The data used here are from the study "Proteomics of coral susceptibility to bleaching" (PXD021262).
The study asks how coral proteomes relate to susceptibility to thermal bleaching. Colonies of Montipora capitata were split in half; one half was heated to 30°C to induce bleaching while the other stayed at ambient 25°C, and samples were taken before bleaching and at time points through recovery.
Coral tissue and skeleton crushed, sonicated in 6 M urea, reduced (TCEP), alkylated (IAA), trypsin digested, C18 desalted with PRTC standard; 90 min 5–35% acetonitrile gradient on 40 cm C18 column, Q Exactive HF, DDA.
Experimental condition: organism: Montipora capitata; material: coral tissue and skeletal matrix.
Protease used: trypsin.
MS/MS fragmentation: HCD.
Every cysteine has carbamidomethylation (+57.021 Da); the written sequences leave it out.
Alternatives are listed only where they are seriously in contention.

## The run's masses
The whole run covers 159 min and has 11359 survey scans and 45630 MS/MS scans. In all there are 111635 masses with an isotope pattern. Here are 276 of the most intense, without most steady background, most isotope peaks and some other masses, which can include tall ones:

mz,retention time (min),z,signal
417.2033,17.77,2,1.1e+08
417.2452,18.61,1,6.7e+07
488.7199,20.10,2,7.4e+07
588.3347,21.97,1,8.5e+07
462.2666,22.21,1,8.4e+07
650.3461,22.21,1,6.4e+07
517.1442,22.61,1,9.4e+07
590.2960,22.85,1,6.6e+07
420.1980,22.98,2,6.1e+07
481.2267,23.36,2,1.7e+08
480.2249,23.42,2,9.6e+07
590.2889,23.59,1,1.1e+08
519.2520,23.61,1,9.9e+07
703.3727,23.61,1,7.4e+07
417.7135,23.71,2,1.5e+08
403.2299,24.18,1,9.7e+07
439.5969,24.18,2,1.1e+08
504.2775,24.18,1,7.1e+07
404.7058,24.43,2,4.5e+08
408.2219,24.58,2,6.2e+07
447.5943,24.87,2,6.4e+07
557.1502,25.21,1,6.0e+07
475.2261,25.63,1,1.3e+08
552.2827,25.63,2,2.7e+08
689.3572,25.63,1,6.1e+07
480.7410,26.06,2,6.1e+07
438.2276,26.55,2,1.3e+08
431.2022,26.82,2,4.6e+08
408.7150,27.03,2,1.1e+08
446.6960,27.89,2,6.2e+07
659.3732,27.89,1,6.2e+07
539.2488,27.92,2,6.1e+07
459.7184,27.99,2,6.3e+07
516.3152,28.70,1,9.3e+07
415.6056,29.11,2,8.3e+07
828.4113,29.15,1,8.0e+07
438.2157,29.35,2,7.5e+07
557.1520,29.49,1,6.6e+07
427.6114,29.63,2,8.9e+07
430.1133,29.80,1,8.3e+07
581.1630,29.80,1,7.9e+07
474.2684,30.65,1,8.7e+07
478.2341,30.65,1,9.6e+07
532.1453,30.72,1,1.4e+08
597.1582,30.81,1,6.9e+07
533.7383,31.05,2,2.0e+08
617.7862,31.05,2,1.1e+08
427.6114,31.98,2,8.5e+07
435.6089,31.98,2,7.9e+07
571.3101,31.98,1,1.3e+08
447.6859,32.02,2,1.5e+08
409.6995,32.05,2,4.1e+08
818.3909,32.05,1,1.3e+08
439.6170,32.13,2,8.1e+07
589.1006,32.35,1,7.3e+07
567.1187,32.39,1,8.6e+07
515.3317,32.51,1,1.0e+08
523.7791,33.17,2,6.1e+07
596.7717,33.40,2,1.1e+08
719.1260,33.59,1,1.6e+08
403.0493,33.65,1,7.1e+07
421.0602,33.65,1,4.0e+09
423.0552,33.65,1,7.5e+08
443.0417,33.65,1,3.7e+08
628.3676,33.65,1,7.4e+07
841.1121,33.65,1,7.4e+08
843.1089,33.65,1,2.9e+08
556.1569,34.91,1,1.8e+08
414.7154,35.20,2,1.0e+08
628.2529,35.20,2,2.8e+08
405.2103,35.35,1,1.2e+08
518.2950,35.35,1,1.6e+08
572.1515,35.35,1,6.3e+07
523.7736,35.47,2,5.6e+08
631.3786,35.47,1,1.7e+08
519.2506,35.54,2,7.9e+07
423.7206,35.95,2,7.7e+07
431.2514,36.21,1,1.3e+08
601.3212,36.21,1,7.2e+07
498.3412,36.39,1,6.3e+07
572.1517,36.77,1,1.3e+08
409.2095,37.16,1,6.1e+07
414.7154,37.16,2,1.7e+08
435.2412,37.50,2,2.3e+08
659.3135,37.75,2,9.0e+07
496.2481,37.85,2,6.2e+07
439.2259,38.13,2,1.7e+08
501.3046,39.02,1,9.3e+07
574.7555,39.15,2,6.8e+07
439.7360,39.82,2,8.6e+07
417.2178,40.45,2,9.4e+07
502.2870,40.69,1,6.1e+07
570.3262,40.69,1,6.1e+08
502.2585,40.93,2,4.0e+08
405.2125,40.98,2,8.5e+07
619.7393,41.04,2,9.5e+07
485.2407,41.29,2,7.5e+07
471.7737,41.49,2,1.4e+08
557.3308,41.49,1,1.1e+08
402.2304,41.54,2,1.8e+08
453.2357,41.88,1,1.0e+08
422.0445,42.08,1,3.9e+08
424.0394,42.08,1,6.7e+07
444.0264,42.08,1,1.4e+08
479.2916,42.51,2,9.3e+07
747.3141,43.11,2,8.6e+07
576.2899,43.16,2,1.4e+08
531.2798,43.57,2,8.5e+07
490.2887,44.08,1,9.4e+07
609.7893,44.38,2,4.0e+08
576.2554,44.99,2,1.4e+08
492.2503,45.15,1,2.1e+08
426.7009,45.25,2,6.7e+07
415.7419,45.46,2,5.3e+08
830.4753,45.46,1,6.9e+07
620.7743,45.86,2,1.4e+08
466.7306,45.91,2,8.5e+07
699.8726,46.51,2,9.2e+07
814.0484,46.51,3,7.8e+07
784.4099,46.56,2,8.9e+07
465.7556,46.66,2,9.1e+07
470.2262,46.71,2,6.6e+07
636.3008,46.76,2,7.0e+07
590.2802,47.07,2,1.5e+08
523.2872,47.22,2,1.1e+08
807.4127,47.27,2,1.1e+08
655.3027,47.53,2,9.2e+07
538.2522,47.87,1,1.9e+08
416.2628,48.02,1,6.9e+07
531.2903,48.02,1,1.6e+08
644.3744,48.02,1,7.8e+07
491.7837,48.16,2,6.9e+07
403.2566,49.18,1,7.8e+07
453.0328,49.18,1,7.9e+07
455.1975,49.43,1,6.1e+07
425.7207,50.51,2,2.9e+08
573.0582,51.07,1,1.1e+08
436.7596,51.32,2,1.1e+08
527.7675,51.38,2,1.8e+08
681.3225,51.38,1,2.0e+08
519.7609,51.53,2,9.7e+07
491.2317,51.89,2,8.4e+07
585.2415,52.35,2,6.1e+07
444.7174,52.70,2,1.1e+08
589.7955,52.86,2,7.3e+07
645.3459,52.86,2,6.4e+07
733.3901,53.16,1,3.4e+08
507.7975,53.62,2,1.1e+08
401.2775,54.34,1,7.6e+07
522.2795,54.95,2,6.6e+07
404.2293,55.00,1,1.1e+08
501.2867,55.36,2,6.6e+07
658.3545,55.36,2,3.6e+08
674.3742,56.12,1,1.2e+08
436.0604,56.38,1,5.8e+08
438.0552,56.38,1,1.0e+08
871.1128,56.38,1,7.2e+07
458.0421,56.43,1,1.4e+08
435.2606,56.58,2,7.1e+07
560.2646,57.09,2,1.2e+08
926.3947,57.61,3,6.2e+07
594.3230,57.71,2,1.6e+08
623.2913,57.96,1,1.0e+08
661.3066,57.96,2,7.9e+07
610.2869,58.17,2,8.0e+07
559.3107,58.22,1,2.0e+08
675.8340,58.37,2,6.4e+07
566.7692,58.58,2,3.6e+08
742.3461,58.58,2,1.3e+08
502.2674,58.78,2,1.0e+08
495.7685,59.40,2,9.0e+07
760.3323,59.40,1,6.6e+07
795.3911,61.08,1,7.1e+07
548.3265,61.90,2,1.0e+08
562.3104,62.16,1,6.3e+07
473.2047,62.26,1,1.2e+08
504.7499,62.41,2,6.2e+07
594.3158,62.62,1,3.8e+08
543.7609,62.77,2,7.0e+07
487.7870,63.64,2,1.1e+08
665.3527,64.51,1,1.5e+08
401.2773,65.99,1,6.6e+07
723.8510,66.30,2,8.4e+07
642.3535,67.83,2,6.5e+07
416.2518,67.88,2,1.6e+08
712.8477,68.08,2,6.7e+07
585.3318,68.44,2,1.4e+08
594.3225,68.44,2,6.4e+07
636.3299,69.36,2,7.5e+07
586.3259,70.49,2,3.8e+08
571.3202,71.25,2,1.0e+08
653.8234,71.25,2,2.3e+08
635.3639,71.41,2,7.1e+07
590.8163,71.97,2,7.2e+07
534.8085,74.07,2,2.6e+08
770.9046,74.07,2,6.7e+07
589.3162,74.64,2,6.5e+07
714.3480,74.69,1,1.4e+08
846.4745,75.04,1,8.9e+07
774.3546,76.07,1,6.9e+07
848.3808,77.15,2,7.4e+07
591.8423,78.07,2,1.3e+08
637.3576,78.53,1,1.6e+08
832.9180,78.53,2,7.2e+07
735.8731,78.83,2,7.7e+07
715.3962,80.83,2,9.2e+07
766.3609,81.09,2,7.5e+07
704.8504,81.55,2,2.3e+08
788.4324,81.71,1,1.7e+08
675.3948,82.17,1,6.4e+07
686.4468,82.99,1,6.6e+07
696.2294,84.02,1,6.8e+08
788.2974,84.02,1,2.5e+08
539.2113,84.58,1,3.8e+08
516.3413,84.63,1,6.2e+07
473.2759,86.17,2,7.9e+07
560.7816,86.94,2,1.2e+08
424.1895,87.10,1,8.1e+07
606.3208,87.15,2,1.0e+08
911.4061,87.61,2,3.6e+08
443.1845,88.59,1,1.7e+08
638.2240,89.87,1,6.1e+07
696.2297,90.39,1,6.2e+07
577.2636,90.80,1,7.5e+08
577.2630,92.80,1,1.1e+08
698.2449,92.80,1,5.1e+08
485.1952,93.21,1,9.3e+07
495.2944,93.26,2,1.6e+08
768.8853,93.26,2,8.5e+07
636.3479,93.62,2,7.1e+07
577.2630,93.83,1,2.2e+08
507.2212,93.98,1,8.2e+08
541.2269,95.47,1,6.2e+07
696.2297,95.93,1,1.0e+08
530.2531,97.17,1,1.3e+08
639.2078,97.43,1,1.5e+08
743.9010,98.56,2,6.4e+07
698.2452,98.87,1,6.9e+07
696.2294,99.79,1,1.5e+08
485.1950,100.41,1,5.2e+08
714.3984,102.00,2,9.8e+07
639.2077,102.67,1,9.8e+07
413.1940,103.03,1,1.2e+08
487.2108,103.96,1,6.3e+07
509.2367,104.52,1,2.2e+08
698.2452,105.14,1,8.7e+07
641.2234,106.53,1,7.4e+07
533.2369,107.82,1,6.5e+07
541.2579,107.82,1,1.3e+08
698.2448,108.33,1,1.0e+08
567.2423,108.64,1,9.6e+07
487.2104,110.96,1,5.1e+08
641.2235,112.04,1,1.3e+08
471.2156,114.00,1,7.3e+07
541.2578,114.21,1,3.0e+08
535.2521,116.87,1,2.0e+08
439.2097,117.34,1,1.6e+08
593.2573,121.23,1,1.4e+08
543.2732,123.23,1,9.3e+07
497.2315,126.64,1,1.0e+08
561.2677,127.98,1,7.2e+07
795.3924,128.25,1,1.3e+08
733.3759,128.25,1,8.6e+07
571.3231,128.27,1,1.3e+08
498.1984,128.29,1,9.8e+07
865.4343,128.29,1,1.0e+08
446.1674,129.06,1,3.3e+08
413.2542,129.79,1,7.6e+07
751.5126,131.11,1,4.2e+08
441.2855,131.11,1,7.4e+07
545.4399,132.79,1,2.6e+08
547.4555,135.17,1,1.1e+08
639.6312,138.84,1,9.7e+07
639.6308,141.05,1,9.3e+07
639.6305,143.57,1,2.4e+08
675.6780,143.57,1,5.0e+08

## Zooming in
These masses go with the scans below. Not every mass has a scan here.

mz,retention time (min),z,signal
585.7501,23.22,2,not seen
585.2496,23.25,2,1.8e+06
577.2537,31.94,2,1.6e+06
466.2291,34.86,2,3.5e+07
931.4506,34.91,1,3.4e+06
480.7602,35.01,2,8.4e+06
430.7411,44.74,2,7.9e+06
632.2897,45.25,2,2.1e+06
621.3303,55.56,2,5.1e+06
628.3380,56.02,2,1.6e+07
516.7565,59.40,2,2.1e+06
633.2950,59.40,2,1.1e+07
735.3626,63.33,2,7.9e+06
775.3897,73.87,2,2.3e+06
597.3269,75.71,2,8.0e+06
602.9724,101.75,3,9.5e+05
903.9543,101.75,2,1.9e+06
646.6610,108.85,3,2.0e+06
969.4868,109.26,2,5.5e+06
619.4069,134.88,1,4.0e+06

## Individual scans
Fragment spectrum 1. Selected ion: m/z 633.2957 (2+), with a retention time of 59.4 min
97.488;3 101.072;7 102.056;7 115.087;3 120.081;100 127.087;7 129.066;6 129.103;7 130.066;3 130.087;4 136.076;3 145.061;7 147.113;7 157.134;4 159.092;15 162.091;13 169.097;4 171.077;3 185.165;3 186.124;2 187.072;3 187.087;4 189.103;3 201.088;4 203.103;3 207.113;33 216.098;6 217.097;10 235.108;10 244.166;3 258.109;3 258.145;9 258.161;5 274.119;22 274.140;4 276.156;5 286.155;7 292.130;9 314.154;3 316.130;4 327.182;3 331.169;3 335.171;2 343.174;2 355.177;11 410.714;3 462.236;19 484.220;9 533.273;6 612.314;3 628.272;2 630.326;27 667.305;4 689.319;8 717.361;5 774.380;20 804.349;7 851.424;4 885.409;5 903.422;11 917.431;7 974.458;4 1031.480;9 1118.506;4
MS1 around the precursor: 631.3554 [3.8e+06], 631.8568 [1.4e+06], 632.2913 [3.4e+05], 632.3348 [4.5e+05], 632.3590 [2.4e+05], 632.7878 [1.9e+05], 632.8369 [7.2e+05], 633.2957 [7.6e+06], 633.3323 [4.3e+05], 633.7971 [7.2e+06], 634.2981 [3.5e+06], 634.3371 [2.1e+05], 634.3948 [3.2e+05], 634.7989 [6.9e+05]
Peak labels:
- y(1), 147.11
- y(2), 276.16
- y(3), 462.24
- y(4), 533.27
- y(5), 630.33
- y(6), 717.36
- y(7), 774.38
- y(8), 903.42
- y(9), 974.46
- y(10), 1031.48
- y(11), 1118.51
- b(2), 235.11
- b(3), 292.13
- b(9), 804.35
- y(1)-H2O, 129.10
- y(1)-NH3, 130.09
- y(2)-H2O, 258.15
- y(5)-H2O, 612.31
- y(8)-H2O, 885.41
- b(2)-H2O, 217.10
- b(3)-H2O, 274.12
- a(2), 207.11
- internal GA-CO, 101.07
- internal GA, 129.07
- internal SG, 145.06
- internal PA, 169.10
- internal EG, 187.07
- internal AE, 201.09
- internal SGA, 216.10
- internal GAE, 258.11
- internal WE, 316.13
- internal PAW, 355.18
- internal PAWE, 484.22
- E immonium, 102.06
- F immonium, 120.08
- W immonium, 159.09
Assignment: FSGAEGSPAWEK (secure)

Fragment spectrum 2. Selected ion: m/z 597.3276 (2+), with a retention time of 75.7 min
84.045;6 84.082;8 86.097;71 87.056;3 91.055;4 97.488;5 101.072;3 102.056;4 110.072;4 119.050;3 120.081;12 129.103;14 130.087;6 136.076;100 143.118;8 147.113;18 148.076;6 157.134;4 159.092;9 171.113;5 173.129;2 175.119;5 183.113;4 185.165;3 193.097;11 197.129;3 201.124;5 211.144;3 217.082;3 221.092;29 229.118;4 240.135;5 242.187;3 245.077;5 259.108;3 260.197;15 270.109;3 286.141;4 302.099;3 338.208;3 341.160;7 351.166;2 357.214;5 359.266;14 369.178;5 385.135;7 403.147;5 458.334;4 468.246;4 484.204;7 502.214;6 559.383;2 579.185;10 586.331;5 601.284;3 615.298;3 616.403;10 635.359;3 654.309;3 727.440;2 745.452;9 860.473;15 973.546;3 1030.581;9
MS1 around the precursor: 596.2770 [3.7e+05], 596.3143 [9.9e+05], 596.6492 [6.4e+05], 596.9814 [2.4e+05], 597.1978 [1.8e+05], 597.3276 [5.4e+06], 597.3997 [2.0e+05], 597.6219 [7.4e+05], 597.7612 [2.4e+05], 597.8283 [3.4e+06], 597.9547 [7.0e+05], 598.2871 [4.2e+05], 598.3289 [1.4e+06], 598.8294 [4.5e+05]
Peak labels:
- y(1), 147.11
- y(2), 260.20
- y(3), 359.27
- y(4), 458.33
- y(5), 559.38
- y(6), 616.40
- y(7), 745.45
- y(8), 860.47
- y(10), 1030.58
- b(2), 221.09
- y(1)-H2O, 129.10
- y(1)-NH3, 130.09
- y(2)-H2O, 242.19
- y(7)-H2O, 727.44
- a(2), 193.10
- internal GL-CO, 143.12
- internal GL, 171.11
- internal TV-CO, 173.13
- internal TV-H2O, 183.11
- internal TV, 201.12
- internal DE-CO, 217.08
- internal LD, 229.12
- internal DE, 245.08
- internal GLD, 286.14
- internal DEG, 302.10
- internal GTVV, 357.21
- internal DEGT, 403.15
- E-H2O immonium, 84.05
- K-NH3 immonium, 84.08
- L/I immonium, 86.10
- E immonium, 102.06
- Y immonium, 136.08
Assignment: YGLDEGTVVLK (secure)

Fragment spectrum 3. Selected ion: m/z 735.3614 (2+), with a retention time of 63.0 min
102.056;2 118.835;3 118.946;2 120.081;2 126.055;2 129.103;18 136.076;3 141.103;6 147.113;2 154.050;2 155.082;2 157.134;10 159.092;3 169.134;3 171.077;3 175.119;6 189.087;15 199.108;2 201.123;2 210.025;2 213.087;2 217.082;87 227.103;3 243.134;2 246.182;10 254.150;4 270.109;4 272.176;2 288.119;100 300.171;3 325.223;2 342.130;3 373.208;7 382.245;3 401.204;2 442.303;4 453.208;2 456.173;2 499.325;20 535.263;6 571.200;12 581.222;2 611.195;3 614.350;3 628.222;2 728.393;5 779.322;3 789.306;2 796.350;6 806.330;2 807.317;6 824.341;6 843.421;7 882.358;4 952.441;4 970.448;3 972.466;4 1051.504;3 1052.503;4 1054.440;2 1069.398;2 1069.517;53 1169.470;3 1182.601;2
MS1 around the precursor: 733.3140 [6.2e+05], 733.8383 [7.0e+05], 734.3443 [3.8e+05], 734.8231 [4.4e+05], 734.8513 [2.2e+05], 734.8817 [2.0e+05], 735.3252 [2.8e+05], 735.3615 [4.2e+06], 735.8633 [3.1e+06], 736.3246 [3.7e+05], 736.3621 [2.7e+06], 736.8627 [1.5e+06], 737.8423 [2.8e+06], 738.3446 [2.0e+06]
Peak labels:
- y(2), 246.18
- y(4), 442.30
- y(5), 499.33
- y(6), 614.35
- y(7), 728.39
- y(11), 1182.60
- b(2), 217.08
- b(3), 288.12
- b(3)-H2O, 270.11
- a(2), 189.09
- internal GP, 155.08
- internal PE-CO, 199.11
- internal PE, 227.10
- internal GPV, 254.15
- internal PVK, 325.22
- internal GPVK, 382.25
- E immonium, 102.06
Assignment: SEAVPEENDGPVKV (secure)

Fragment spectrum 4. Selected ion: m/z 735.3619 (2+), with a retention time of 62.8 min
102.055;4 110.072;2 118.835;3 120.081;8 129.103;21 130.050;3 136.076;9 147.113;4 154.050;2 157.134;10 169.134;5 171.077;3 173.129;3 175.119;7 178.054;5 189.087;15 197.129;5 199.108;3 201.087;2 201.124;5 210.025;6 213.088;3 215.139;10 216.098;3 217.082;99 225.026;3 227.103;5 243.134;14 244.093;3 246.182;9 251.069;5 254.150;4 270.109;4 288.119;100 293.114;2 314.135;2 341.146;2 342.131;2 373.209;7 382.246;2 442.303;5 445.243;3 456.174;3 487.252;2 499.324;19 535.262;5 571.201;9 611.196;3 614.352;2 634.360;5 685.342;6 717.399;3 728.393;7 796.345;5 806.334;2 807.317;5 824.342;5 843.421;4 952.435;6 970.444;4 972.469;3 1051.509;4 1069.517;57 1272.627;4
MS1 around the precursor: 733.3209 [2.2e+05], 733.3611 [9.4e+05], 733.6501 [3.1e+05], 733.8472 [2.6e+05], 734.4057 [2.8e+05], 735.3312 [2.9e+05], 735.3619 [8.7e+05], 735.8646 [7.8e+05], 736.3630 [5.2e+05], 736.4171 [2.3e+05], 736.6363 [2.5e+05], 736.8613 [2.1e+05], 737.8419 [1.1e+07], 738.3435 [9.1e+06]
The same precursor as scan 3 and at about the same time. The peaks in common include scan 3's b(2), b(3), y(2), y(4), y(5), y(6) and y(7).
Peak labels:
- y(2), 246.18
- y(4), 442.30
- y(5), 499.32
- y(6), 614.35
- y(7), 728.39
- b(2), 217.08
- b(3), 288.12
- b(3)-H2O, 270.11
- a(2), 189.09
- internal VP-CO, 169.13
- internal VP, 197.13
- internal PE-CO, 199.11
- internal EA, 201.09
- internal EN-CO, 216.10
- internal PE, 227.10
- internal EN, 244.09
- internal GPV, 254.15
- internal GPVK, 382.25
- E immonium, 102.06
Assignment: SEAVPEENDGPVKV (secure)

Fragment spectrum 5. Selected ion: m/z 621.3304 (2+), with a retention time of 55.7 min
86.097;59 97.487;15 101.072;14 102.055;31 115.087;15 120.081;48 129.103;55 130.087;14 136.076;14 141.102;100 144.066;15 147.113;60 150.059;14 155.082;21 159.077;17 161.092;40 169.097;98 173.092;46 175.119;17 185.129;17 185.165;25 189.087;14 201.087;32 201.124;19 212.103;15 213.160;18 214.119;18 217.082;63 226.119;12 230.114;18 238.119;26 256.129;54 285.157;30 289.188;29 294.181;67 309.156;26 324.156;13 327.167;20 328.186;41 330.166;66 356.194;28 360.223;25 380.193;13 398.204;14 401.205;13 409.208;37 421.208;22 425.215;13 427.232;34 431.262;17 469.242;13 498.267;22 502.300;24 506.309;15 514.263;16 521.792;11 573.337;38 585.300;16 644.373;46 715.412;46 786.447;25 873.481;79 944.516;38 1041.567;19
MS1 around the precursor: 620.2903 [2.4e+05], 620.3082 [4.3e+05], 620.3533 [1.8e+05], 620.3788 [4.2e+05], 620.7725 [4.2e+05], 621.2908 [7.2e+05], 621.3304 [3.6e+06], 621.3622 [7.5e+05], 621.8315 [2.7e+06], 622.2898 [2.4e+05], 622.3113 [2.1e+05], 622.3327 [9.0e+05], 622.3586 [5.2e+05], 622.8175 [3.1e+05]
Peak labels:
- y(1), 147.11
- y(3), 289.19
- y(4), 360.22
- y(5), 431.26
- y(6), 502.30
- y(7), 573.34
- y(8), 644.37
- y(9), 715.41
- y(10), 786.45
- y(11), 873.48
- y(12), 944.52
- y(13), 1041.57
- b(2), 201.09
- y(1)-H2O, 129.10
- y(1)-NH3, 130.09
- y(2)-NH3, 201.12
- a(2), 173.09
- internal ASA-H2O, 212.10
- internal AAA, 214.12
- internal ASA, 230.11
- internal PAS-H2O, 238.12
- internal PAS, 256.13
- internal AAAA, 285.16
- internal PASA, 327.17
- internal PASAA, 398.20
- internal PASAAA, 469.24
- E immonium, 102.06
Assignment: AEPASAAAAAAAAAK (secure)

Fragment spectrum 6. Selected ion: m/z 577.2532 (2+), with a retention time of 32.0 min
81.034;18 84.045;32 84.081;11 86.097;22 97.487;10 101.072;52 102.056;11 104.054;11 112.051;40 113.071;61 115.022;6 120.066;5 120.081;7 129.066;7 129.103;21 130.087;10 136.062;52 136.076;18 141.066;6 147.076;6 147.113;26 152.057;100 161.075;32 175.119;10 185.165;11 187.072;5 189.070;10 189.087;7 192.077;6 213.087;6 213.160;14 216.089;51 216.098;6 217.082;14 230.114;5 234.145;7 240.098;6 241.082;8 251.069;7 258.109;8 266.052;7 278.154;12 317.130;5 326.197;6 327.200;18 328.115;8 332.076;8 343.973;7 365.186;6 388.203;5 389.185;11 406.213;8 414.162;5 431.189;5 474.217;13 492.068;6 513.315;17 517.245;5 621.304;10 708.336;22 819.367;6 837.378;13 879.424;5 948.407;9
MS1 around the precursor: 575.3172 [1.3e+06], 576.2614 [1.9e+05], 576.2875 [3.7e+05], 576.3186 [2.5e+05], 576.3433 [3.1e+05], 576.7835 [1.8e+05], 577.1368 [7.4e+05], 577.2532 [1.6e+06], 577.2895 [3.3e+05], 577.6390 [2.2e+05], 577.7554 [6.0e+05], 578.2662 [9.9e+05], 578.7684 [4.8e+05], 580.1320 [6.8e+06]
Peak labels:
- y(1), 147.11
- y(2), 278.15
- y(3), 406.21
- y(5), 621.30
- y(6), 708.34
- y(7), 837.38
- b(2), 189.07
- b(3), 317.13
- y(1)-H2O, 129.10
- y(1)-NH3, 130.09
- y(3)-H2O, 388.20
- y(3)-NH3, 389.19
- y(4)-NH3, 517.25
- y(7)-H2O, 819.37
- y(8)-NH3, 948.41
- y(8)-H2O(2+), 474.22
- a(2), 161.08
- internal SSQQ, 431.19
- E-H2O immonium, 84.05
- K-NH3 immonium, 84.08
- Q immonium, 101.07
- E immonium, 102.06
- M immonium, 104.05
Assignment: GMQESSQQMK (secure)

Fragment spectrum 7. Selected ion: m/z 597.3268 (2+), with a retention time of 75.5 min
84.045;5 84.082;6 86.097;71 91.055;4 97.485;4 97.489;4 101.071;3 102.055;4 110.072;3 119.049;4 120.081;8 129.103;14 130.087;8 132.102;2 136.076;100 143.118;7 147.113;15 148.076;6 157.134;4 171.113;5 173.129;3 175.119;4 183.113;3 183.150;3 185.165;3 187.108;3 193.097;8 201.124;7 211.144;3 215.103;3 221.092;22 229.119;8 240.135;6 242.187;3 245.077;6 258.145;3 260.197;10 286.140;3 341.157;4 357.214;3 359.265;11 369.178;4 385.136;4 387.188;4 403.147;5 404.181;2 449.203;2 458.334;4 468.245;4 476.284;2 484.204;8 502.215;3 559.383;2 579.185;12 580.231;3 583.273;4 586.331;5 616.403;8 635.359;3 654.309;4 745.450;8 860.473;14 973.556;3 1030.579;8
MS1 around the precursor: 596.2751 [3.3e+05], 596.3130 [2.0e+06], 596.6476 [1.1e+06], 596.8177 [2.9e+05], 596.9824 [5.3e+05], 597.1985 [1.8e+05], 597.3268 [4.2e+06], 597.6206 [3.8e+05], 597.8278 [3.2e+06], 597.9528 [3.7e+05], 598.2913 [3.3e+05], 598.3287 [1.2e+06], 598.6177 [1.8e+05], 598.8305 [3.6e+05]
The same precursor as scan 2 and at about the same time. The peaks in common include scan 2's y(2), y(3), y(4), y(5), y(6), y(7), y(8) and y(10).
Peak labels:
- y(1), 147.11
- y(2), 260.20
- y(3), 359.27
- y(4), 458.33
- y(5), 559.38
- y(6), 616.40
- y(7), 745.45
- y(8), 860.47
- y(9), 973.56
- y(10), 1030.58
- b(2), 221.09
- b(4), 449.20
- y(1)-H2O, 129.10
- y(1)-NH3, 130.09
- y(2)-H2O, 242.19
- a(2), 193.10
- internal GL-CO, 143.12
- internal GL, 171.11
- internal TV-CO, 173.13
- internal TV-H2O, 183.11
- internal TV, 201.12
- internal LD, 229.12
- internal GTV-H2O, 240.14
- internal DE, 245.08
- internal GTV, 258.15
- internal GLD, 286.14
- internal GTVV, 357.21
- internal EGTV, 387.19
- internal DEGT, 403.15
- E-H2O immonium, 84.05
- K-NH3 immonium, 84.08
- L/I immonium, 86.10
- E immonium, 102.06
- Y immonium, 136.08
Assignment: YGLDEGTVVLK (secure)

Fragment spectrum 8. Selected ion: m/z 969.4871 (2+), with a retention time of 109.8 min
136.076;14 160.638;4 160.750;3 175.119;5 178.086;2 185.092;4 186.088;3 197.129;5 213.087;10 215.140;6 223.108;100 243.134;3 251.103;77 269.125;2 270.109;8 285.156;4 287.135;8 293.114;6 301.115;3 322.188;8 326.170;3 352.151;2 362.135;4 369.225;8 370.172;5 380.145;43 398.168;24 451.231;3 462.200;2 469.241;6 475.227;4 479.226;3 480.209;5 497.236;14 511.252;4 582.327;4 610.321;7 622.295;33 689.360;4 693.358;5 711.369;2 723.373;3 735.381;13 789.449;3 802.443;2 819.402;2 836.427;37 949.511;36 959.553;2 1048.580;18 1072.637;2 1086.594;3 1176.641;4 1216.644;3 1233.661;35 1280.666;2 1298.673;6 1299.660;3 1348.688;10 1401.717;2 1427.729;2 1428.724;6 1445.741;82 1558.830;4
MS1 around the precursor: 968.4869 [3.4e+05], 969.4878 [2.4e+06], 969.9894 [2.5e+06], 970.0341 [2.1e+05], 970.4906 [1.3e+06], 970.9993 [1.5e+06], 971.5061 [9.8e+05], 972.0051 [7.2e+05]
Peak labels:
- y(2), 322.19
- y(3), 451.23
- y(5), 622.30
- y(6), 735.38
- y(7), 836.43
- y(8), 949.51
- y(9), 1048.58
- y(10), 1176.64
- y(11), 1233.66
- y(12), 1348.69
- y(13), 1445.74
- y(13)(2+), 723.37
- y(14), 1558.83
- b(2), 251.10
- b(3), 380.15
- y(7)-NH3, 819.40
- y(11)-NH3, 1216.64
- y(13)-H2O, 1427.73
- y(13)-NH3, 1428.72
- b(3)-H2O, 362.14
- b(12)-H2O, 1298.67
- b(12)-NH3, 1299.66
- a(2), 223.11
- a(3), 352.15
- internal PD-CO, 185.09
- internal GQ, 186.09
- internal IT-H2O, 197.13
- internal PD, 213.09
- internal IT, 215.14
- internal EL, 243.13
- internal PDG, 270.11
- internal GQV, 285.16
- internal YE, 293.11
- internal DGQ, 301.12
- internal LPD, 326.17
- internal PDGQ, 398.17
- internal PDGQV, 497.24
- internal PDGQVI, 610.32
- Y immonium, 136.08
Assignment: SYELPDGQVITIGNERF (secure)

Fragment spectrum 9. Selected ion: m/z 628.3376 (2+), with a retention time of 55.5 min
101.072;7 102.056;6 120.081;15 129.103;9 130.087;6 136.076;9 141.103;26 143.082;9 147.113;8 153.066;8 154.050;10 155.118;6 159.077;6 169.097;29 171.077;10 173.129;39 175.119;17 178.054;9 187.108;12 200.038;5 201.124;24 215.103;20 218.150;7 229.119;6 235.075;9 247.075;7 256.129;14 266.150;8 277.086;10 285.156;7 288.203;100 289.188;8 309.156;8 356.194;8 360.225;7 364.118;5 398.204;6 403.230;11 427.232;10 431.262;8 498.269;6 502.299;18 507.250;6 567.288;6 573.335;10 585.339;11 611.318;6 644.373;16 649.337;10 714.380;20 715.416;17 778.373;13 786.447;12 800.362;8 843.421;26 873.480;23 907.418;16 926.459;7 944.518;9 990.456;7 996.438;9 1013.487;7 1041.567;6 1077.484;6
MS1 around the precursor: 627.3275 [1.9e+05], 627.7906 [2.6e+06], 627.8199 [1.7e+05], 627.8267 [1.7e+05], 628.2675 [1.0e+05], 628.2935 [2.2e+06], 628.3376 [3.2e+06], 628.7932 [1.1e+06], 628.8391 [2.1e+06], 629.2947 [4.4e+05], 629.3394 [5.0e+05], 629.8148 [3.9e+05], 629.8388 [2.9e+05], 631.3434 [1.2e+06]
Compared with scan 5, this peptide measures about 14.01 Da heavier. The peaks in common include that scan's y(6), y(7), y(8), y(9), y(10), y(11), y(12) and y(13). Shifted by that mass: that scan's b(2) to 215.10.
Peak labels:
- y(1), 147.11
- y(2), 218.15
- y(3), 289.19
- y(4), 360.23
- y(5), 431.26
- y(6), 502.30
- y(7), 573.34
- y(8), 644.37
- y(9), 715.42
- y(10), 786.45
- y(11), 873.48
- y(12), 944.52
- y(13), 1041.57
- b(2), 215.10
- y(1)-H2O, 129.10
- y(1)-NH3, 130.09
- y(2)-NH3, 201.12
- a(2), 187.11
- internal PAS, 256.13
- internal AAAA, 285.16
- internal PASAA, 398.20
Assignment: AE(+14.02)PASAAAAAAAAAK (probable)

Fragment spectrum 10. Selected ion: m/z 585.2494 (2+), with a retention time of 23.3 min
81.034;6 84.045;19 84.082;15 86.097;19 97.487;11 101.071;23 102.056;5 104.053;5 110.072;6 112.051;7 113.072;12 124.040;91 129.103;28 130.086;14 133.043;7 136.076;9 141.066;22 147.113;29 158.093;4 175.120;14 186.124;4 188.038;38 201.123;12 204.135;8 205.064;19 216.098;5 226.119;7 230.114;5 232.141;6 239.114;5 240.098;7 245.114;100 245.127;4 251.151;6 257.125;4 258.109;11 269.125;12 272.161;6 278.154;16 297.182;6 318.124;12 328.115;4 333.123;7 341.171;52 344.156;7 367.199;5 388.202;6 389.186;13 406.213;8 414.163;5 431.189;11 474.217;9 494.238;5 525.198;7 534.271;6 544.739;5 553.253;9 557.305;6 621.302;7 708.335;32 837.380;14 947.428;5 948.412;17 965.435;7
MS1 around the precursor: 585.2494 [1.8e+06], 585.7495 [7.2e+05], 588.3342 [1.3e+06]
Compared with scan 6, this peptide measures about 15.99 Da heavier. Shared peaks include scan 6's y(1), y(2), y(3), y(5), y(6) and y(7). Moved by the same mass: scan 6's b(2) to 205.06, b(3) to 333.12.
Peak labels:
- y(1), 147.11
- y(2), 278.15
- y(3), 406.21
- y(4), 534.27
- y(5), 621.30
- y(6), 708.34
- y(7), 837.38
- y(8), 965.44
- b(2), 205.06
- b(3), 333.12
- y(1)-H2O, 129.10
- y(1)-NH3, 130.09
- y(3)-H2O, 388.20
- y(3)-NH3, 389.19
- y(8)-H2O, 947.43
- y(8)-NH3, 948.41
- y(8)-H2O(2+), 474.22
- b(2)-CH4SO, 141.07
- b(3)-CH4SO, 269.13
- precursor-CH4SO(2+), 553.25
- internal SQQ, 344.16
- internal SSQQ, 431.19
- E-H2O immonium, 84.05
- K-NH3 immonium, 84.08
- Q immonium, 101.07
- E immonium, 102.06
- M immonium, 104.05
Assignment: GM(+15.99)QESSQQMK (secure)

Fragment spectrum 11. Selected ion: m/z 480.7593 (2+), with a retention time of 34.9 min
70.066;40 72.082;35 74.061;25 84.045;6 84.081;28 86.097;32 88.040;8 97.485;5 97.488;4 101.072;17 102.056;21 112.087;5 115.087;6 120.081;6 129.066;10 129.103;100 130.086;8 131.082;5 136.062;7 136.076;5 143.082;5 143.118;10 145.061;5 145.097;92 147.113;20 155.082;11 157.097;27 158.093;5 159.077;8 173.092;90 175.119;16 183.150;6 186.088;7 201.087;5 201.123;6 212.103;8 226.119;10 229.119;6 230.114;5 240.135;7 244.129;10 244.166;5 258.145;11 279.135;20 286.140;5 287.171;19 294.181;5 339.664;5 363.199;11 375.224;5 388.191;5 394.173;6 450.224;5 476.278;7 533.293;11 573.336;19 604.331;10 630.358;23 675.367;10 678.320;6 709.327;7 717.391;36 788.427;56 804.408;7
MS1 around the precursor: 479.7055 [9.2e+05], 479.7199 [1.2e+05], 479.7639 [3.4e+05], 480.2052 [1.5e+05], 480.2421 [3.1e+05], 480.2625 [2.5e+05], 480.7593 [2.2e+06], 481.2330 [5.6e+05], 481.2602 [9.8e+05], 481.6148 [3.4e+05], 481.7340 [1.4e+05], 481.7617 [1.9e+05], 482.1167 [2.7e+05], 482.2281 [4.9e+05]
Peak labels: no assignments
Assignment: none found

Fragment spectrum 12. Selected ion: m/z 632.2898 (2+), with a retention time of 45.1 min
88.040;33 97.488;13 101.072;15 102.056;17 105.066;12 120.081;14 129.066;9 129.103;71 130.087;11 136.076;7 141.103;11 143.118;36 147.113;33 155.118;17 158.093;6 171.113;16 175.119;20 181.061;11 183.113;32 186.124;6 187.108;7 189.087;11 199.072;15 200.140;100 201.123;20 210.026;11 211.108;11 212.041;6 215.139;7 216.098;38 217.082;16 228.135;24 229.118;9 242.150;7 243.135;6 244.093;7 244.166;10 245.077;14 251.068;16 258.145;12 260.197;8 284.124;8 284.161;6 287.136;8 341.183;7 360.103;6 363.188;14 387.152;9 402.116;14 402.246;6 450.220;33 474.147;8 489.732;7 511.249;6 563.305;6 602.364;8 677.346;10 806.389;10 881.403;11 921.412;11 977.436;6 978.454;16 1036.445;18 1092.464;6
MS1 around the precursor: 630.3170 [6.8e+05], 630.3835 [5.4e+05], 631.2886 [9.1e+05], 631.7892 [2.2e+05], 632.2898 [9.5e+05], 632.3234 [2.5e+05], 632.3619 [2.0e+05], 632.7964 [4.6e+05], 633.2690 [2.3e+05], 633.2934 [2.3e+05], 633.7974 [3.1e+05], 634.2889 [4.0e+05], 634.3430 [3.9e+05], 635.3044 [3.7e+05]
Peak labels:
- y(1), 147.11
- y(3), 363.19
- y(4), 450.22
- y(5), 563.31
- y(6), 677.35
- y(7), 806.39
- y(8), 921.41
- y(9), 1036.45
- b(2), 228.14
- y(1)-H2O, 129.10
- y(1)-NH3, 130.09
- y(2)-H2O, 258.15
- b(2)-NH3, 211.11
- a(2), 200.14
- internal DDE, 360.10
- internal DDEN, 474.15
- D immonium, 88.04
- E immonium, 102.06
Assignment: NLDDENISSEK (secure)

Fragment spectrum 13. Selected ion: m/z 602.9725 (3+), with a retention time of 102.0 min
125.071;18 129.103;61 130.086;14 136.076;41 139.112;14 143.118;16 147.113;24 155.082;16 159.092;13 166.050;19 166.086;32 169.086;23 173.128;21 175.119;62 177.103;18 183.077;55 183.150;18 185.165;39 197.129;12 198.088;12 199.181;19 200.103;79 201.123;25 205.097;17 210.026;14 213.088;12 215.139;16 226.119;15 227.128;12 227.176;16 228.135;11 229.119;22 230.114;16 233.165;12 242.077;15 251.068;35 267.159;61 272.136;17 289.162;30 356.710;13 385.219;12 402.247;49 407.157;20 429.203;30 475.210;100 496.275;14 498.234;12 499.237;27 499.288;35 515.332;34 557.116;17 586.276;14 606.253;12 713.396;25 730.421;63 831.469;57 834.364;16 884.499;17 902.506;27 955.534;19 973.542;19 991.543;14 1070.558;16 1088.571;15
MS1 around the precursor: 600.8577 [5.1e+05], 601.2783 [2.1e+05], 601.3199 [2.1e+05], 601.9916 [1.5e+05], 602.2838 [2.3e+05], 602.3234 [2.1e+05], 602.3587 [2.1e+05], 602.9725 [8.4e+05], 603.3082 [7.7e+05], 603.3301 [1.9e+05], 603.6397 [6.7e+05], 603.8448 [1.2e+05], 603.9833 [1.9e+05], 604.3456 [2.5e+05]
Peak labels:
- y(1), 175.12
- y(2), 289.16
- y(3), 402.25
- y(4), 515.33
- y(6), 730.42
- y(7), 831.47
- y(8), 902.51
- y(9), 973.54
- y(10), 1088.57
- b(2), 200.10
- b(6), 606.25
- b(8), 834.36
- y(2)-NH3, 272.14
- y(3)-NH3, 385.22
- y(6)-NH3, 713.40
- y(6)-H2O(2+), 356.71
- y(8)-H2O, 884.50
- y(9)-H2O, 955.53
- y(10)-H2O, 1070.56
- b(2)-NH3, 183.08
- internal FGSD, 407.16
Assignment: AQFGSDLDAATQSLLNR (secure)

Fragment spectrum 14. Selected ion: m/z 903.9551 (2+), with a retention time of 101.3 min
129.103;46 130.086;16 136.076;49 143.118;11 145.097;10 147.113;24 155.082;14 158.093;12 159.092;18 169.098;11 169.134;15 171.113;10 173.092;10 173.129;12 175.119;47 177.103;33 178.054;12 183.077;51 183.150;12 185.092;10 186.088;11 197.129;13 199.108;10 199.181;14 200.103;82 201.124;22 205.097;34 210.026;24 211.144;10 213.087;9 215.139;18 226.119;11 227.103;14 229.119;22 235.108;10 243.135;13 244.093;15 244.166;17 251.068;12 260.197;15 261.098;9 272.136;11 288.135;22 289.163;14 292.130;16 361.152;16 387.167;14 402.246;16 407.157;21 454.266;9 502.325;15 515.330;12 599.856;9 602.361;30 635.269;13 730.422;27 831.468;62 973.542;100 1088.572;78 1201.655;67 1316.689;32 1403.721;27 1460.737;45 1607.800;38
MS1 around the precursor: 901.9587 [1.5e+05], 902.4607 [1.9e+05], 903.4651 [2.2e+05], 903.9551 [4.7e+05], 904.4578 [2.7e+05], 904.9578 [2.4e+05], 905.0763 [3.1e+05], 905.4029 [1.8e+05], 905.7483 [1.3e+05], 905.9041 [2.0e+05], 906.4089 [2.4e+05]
The same neutral mass as scan 13, in a different charge state. Recurring here: scan 13's y(1), y(2), y(3), y(4), y(6), y(7), y(9) and y(10).
Peak labels:
- y(1), 175.12
- y(2), 289.16
- y(3), 402.25
- y(4), 515.33
- y(5), 602.36
- y(6), 730.42
- y(7), 831.47
- y(9), 973.54
- y(10), 1088.57
- y(11), 1201.66
- y(12), 1316.69
- y(13), 1403.72
- y(14), 1460.74
- y(15), 1607.80
- b(2), 200.10
- y(1)-NH3, 158.09
- y(2)-NH3, 272.14
- b(2)-NH3, 183.08
- b(4)-NH3, 387.17
- internal AT-CO, 145.10
- internal AT-H2O, 155.08
- internal AT, 173.09
- internal SL-CO, 173.13
- internal FG-CO, 177.10
- internal SL, 201.12
- internal FG, 205.10
- internal DL, 229.12
- internal FGS, 292.13
- internal FGSD, 407.16
Assignment: AQFGSDLDAATQSLLNR (secure)

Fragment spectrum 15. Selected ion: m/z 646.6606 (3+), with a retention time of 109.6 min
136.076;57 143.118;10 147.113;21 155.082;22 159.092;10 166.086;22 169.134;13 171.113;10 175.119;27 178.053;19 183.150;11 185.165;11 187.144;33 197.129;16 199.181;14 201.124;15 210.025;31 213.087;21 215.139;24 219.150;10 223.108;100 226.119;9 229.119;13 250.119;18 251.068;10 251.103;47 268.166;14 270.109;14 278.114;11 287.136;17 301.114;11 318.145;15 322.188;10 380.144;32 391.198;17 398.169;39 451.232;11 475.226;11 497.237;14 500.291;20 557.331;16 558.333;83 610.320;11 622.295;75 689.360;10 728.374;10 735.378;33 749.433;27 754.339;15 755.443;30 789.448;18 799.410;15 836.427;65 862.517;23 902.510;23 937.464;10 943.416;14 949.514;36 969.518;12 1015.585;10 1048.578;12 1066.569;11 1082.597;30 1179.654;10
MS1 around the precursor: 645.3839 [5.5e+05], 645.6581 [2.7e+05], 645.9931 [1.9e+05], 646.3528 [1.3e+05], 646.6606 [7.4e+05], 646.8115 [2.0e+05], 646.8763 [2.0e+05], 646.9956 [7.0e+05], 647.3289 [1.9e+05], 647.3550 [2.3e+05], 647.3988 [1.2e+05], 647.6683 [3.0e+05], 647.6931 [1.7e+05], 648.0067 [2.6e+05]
Same neutral mass as scan 8, at another charge and at about the same time. Shared peaks include that scan's b(3), y(2), y(3), y(5), y(6), y(7), y(8) and y(9).
Peak labels:
- y(1), 166.09
- y(2), 322.19
- y(3), 451.23
- y(3)(2+), 226.12
- y(5), 622.30
- y(6), 735.38
- y(7), 836.43
- y(8), 949.51
- y(9), 1048.58
- b(2), 251.10
- b(3), 380.14
- a(2), 223.11
- internal PDG, 270.11
- internal DGQ, 301.11
- internal PDGQ, 398.17
- internal PDGQV, 497.24
- internal PDGQVI, 610.32
- Y immonium, 136.08
Assignment: SYELPDGQVITIGNERF (secure)

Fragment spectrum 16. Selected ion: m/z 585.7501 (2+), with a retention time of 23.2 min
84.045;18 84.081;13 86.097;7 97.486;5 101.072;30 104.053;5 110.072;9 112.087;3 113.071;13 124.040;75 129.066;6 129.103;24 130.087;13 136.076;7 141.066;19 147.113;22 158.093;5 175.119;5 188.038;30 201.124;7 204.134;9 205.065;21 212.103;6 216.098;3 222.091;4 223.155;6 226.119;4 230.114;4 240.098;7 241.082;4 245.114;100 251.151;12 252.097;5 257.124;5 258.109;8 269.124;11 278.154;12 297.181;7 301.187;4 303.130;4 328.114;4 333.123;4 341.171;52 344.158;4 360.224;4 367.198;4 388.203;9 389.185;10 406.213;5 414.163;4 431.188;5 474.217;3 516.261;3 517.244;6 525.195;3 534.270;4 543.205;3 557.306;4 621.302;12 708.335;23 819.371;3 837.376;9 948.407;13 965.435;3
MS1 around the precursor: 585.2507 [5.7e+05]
Peak labels:
- y(1), 147.11
- y(2), 278.15
- y(3), 406.21
- y(4), 534.27
- y(5), 621.30
- y(6), 708.34
- y(7), 837.38
- y(8), 965.44
- b(2), 205.07
- b(3), 333.12
- y(1)-H2O, 129.10
- y(1)-NH3, 130.09
- y(3)-H2O, 388.20
- y(3)-NH3, 389.19
- y(4)-H2O, 516.26
- y(4)-NH3, 517.24
- y(7)-H2O, 819.37
- y(8)-NH3, 948.41
- y(8)-H2O(2+), 474.22
- b(2)-CH4SO, 141.07
- b(3)-CH4SO, 269.12
- internal SSQ, 303.13
- internal SQQ, 344.16
- internal SSQQ, 431.19
- E-H2O immonium, 84.05
- K-NH3 immonium, 84.08
- Q immonium, 101.07
- M immonium, 104.05
Assignment: GM(+15.99)QESSQQMK with an M+1 precursor (probable)

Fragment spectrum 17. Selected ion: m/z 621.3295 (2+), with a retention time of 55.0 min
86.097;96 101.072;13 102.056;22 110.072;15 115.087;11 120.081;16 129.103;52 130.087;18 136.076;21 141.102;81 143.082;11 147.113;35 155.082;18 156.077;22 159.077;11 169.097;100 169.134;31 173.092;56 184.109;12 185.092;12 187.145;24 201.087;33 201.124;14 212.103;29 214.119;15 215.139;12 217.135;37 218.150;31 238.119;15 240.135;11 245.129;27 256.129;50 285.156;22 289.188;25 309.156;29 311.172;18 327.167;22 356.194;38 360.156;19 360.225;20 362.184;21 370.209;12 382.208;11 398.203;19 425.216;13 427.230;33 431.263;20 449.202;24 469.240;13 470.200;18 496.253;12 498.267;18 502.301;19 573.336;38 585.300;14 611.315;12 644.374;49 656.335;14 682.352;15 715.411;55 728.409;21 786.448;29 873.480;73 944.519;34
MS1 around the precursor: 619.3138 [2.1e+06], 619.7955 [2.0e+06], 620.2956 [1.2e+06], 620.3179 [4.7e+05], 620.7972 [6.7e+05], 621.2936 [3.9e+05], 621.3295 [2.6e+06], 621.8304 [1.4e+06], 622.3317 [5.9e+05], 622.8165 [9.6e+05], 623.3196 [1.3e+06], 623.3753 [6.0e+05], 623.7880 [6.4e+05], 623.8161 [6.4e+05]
Same precursor as scan 5. The peaks in common include scan 5's y(5), y(6), y(7), y(8), y(9), y(10), y(11) and y(12).
Peak labels:
- y(1), 147.11
- y(2), 218.15
- y(3), 289.19
- y(4), 360.23
- y(5), 431.26
- y(6), 502.30
- y(7), 573.34
- y(8), 644.37
- y(9), 715.41
- y(10), 786.45
- y(11), 873.48
- y(12), 944.52
- b(2), 201.09
- y(1)-H2O, 129.10
- y(1)-NH3, 130.09
- y(2)-NH3, 201.12
- a(2), 173.09
- internal AAA, 214.12
- internal PAS-H2O, 238.12
- internal PAS, 256.13
- internal AAAA, 285.16
- internal PASA, 327.17
- internal PASAA, 398.20
- internal PASAAA, 469.24
- E immonium, 102.06
Assignment: AEPASAAAAAAAAAK (secure)

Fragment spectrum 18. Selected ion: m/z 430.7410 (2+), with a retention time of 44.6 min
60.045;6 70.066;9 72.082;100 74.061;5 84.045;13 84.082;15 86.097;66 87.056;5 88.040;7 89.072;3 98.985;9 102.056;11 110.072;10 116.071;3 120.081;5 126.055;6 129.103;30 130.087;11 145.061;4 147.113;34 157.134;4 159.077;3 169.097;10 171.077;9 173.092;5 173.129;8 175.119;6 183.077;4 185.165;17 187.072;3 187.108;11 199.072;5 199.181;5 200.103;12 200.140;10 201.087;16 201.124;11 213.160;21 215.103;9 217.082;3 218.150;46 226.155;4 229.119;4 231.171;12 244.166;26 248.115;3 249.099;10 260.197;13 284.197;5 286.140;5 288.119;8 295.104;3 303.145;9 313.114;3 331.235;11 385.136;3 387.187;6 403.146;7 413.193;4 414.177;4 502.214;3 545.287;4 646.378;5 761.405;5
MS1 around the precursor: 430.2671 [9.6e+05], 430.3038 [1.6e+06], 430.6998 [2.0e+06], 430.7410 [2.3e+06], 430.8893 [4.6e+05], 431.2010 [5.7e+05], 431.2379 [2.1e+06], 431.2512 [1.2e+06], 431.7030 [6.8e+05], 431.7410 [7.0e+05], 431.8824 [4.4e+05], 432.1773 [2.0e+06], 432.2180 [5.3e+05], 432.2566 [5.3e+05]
Peak labels:
- y(1), 147.11
- y(2), 260.20
- y(3), 331.24
- y(6), 646.38
- y(7), 761.41
- b(2), 215.10
- y(1)-H2O, 129.10
- y(1)-NH3, 130.09
- a(2), 187.11
- internal VDA, 286.14
- internal TVDA, 387.19
- V immonium, 72.08
- T immonium, 74.06
- K-NH3 immonium, 84.08
- L/I immonium, 86.10
- D immonium, 88.04
Assignment: VDTVDALK (favoured)

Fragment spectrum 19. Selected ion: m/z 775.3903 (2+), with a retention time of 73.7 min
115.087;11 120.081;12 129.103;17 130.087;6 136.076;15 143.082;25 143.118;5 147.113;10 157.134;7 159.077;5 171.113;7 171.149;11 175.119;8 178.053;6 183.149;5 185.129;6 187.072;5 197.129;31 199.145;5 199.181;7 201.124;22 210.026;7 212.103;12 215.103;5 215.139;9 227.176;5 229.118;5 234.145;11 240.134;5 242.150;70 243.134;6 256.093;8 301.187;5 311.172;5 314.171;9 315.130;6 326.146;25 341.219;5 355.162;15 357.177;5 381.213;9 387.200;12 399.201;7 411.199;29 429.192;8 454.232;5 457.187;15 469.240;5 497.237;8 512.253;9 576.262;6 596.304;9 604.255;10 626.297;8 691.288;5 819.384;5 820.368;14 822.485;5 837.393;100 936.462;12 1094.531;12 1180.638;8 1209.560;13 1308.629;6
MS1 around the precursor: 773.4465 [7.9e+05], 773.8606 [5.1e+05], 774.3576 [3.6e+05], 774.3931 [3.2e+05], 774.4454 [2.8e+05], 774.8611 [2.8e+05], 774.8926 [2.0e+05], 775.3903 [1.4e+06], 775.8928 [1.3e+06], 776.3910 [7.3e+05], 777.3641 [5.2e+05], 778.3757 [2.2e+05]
Peak labels:
- y(1), 147.11
- y(2), 234.15
- y(3), 381.21
- y(4), 512.25
- y(5), 626.30
- y(7), 837.39
- y(8), 936.46
- y(10), 1094.53
- y(11), 1209.56
- y(12), 1308.63
- b(2), 143.08
- b(3), 242.15
- b(4), 341.22
- y(1)-H2O, 129.10
- y(1)-NH3, 130.09
- y(7)-H2O, 819.38
- y(7)-NH3, 820.37
- b(7)-H2O, 596.30
- a(2), 115.09
- internal AV-CO, 143.12
- internal GT, 159.08
- internal AV, 171.11
- internal VV-CO, 171.15
- internal VP, 197.13
- internal VV, 199.15
- internal TV, 201.12
- internal PN, 212.10
- internal VD, 215.10
- internal VPN, 311.17
- internal VVD, 314.17
- internal PNN, 326.15
- internal PNNM, 457.19
- internal PNNMF, 604.26
- internal PNNMFS, 691.29
- F immonium, 120.08
Assignment: AAVVDGTVPNNMFSK (secure)

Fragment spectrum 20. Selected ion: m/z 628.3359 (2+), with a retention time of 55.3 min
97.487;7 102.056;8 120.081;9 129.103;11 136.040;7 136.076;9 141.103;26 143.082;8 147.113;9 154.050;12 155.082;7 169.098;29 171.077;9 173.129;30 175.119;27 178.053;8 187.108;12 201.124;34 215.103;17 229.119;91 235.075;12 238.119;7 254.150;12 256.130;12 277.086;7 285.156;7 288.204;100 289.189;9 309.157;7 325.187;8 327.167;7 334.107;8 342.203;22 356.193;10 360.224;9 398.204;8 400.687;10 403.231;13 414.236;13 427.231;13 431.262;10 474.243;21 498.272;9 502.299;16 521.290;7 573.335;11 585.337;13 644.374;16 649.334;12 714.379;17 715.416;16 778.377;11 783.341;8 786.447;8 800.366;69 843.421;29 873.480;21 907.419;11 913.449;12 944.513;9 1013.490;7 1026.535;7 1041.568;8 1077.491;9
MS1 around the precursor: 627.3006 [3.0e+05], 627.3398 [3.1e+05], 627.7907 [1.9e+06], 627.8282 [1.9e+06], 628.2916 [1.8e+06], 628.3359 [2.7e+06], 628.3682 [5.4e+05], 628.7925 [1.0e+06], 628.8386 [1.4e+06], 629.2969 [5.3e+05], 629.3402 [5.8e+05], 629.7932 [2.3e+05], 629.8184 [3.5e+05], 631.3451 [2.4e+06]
The same precursor as scan 9 and at about the same time. Shared peaks include scan 9's y(6), y(7), y(8), y(9), y(10), y(11), y(12) and y(13).
Peak labels:
- y(1), 147.11
- y(3), 289.19
- y(4), 360.22
- y(5), 431.26
- y(6), 502.30
- y(7), 573.34
- y(8), 644.37
- y(9), 715.42
- y(10), 786.45
- y(11), 873.48
- y(12), 944.51
- y(13), 1041.57
- y(13)(2+), 521.29
- b(2), 215.10
- y(1)-H2O, 129.10
- y(2)-NH3, 201.12
- y(5)-NH3, 414.24
- a(2), 187.11
- internal PAS-H2O, 238.12
- internal PAS, 256.13
- internal AAAA, 285.16
- internal PASA, 327.17
- internal PASAA, 398.20
Assignment: AE(+14.02)PASAAAAAAAAAK (probable)

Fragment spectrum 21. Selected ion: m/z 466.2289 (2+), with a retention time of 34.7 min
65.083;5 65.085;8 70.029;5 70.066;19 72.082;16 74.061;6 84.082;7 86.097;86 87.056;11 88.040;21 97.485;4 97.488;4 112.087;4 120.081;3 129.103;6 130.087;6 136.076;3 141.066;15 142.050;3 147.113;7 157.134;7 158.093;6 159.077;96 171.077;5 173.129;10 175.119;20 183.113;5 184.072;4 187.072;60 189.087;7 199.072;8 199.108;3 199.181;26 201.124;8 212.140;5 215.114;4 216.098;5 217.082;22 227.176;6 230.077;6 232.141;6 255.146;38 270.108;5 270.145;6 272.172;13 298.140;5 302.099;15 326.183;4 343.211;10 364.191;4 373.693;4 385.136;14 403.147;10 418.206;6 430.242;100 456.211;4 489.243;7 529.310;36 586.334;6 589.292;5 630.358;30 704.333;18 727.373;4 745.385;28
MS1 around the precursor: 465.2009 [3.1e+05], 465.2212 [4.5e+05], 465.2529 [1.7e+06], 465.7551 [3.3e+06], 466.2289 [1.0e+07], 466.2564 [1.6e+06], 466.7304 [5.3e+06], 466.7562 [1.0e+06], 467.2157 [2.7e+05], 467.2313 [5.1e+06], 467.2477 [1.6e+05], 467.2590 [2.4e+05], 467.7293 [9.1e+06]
Peak labels:
- y(1), 175.12
- y(2), 272.17
- y(3), 343.21
- y(4), 430.24
- y(5), 529.31
- y(6), 630.36
- y(7), 745.39
- b(2), 187.07
- b(3), 302.10
- b(4), 403.15
- y(1)-NH3, 158.09
- y(2)-NH3, 255.15
- y(3)-NH3, 326.18
- y(7)-H2O, 727.37
- y(7)-H2O(2+), 364.19
- b(4)-H2O, 385.14
- a(1), 88.04
- a(2), 159.08
- internal TV-CO, 173.13
- internal TV-H2O, 183.11
- internal DT-CO, 189.09
- internal DT-H2O, 199.07
- internal TV, 201.12
- internal DT, 217.08
- P immonium, 70.07
- V immonium, 72.08
- T immonium, 74.06
- R-NH3 immonium, 112.09
Assignment: DADTVSAPR (secure)

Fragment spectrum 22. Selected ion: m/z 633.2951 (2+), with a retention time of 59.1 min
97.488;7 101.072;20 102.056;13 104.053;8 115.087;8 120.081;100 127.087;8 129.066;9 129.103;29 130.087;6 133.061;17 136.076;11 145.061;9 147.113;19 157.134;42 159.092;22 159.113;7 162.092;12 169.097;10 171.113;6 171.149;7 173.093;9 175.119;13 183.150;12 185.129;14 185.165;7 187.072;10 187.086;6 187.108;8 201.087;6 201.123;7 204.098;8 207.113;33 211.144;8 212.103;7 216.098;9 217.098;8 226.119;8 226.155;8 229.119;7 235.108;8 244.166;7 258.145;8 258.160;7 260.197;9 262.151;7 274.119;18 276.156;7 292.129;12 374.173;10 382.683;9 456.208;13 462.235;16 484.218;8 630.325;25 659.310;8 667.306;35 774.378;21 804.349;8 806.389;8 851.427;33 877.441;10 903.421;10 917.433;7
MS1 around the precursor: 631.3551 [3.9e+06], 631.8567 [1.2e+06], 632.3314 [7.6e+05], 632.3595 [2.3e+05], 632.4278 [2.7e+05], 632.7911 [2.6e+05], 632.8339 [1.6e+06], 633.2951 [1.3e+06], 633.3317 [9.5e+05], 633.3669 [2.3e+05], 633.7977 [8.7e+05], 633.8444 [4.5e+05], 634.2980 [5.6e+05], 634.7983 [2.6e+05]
The same precursor as scan 1 and at about the same time. The peaks in common include scan 1's b(3), b(9), y(1), y(2), y(3), y(5), y(7) and y(8).
Peak labels:
- y(1), 147.11
- y(2), 276.16
- y(3), 462.24
- y(5), 630.33
- y(7), 774.38
- y(8), 903.42
- b(2), 235.11
- b(3), 292.13
- b(9), 804.35
- y(1)-H2O, 129.10
- y(1)-NH3, 130.09
- y(2)-H2O, 258.15
- b(2)-H2O, 217.10
- b(3)-H2O, 274.12
- a(2), 207.11
- internal SGA, 216.10
- internal PAWE, 484.22
- E immonium, 102.06
- F immonium, 120.08
- W immonium, 159.09
Assignment: FSGAEGSPAWEK (secure)

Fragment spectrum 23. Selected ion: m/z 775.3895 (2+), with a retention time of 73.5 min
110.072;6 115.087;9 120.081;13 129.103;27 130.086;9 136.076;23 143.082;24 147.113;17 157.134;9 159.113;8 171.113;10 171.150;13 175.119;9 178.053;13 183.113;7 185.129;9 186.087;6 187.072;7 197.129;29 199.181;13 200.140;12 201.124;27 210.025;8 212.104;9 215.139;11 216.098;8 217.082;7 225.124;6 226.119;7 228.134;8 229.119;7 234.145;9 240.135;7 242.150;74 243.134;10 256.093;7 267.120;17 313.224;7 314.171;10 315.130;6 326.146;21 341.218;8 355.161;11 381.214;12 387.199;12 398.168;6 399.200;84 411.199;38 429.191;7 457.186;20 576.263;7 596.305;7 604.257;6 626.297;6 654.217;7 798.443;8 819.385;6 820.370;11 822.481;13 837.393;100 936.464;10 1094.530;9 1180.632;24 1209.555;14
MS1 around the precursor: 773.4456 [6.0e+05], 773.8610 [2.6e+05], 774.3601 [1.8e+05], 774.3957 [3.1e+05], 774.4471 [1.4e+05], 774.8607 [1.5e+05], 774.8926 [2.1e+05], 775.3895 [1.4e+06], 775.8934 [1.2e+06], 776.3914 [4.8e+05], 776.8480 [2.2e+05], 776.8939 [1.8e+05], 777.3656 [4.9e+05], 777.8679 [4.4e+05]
The same precursor as scan 19 and at about the same time. The peaks in common include scan 19's y(1), y(2), y(3), y(5), y(7), y(8), y(10) and y(11).
Peak labels:
- y(1), 147.11
- y(2), 234.15
- y(3), 381.21
- y(5), 626.30
- y(7), 837.39
- y(8), 936.46
- y(10), 1094.53
- y(11), 1209.56
- b(2), 143.08
- b(3), 242.15
- b(4), 341.22
- y(1)-H2O, 129.10
- y(1)-NH3, 130.09
- y(7)-H2O, 819.39
- y(7)-NH3, 820.37
- b(7)-H2O, 596.31
- a(2), 115.09
- a(4), 313.22
- internal VVD, 314.17
- internal PNN, 326.15
- internal PNNM, 457.19
- internal PNNMF, 604.26
- F immonium, 120.08
Assignment: AAVVDGTVPNNMFSK (secure)

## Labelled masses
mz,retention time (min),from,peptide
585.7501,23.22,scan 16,GM(+15.99)QESSQQMK with an M+1 precursor
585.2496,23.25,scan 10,GM(+15.99)QESSQQMK
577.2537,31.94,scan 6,GMQESSQQMK
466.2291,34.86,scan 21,DADTVSAPR
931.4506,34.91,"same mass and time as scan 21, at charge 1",DADTVSAPR
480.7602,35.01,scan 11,unassigned
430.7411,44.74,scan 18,VDTVDALK (uncertain)
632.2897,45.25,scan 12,NLDDENISSEK
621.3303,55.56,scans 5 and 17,AEPASAAAAAAAAAK
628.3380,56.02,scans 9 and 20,AE(+14.02)PASAAAAAAAAAK
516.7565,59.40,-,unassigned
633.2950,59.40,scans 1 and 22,FSGAEGSPAWEK
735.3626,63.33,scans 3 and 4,SEAVPEENDGPVKV
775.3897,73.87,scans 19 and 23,AAVVDGTVPNNMFSK
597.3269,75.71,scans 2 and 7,YGLDEGTVVLK
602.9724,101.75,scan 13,AQFGSDLDAATQSLLNR
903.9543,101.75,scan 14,AQFGSDLDAATQSLLNR
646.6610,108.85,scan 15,SYELPDGQVITIGNERF
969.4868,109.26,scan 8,SYELPDGQVITIGNERF
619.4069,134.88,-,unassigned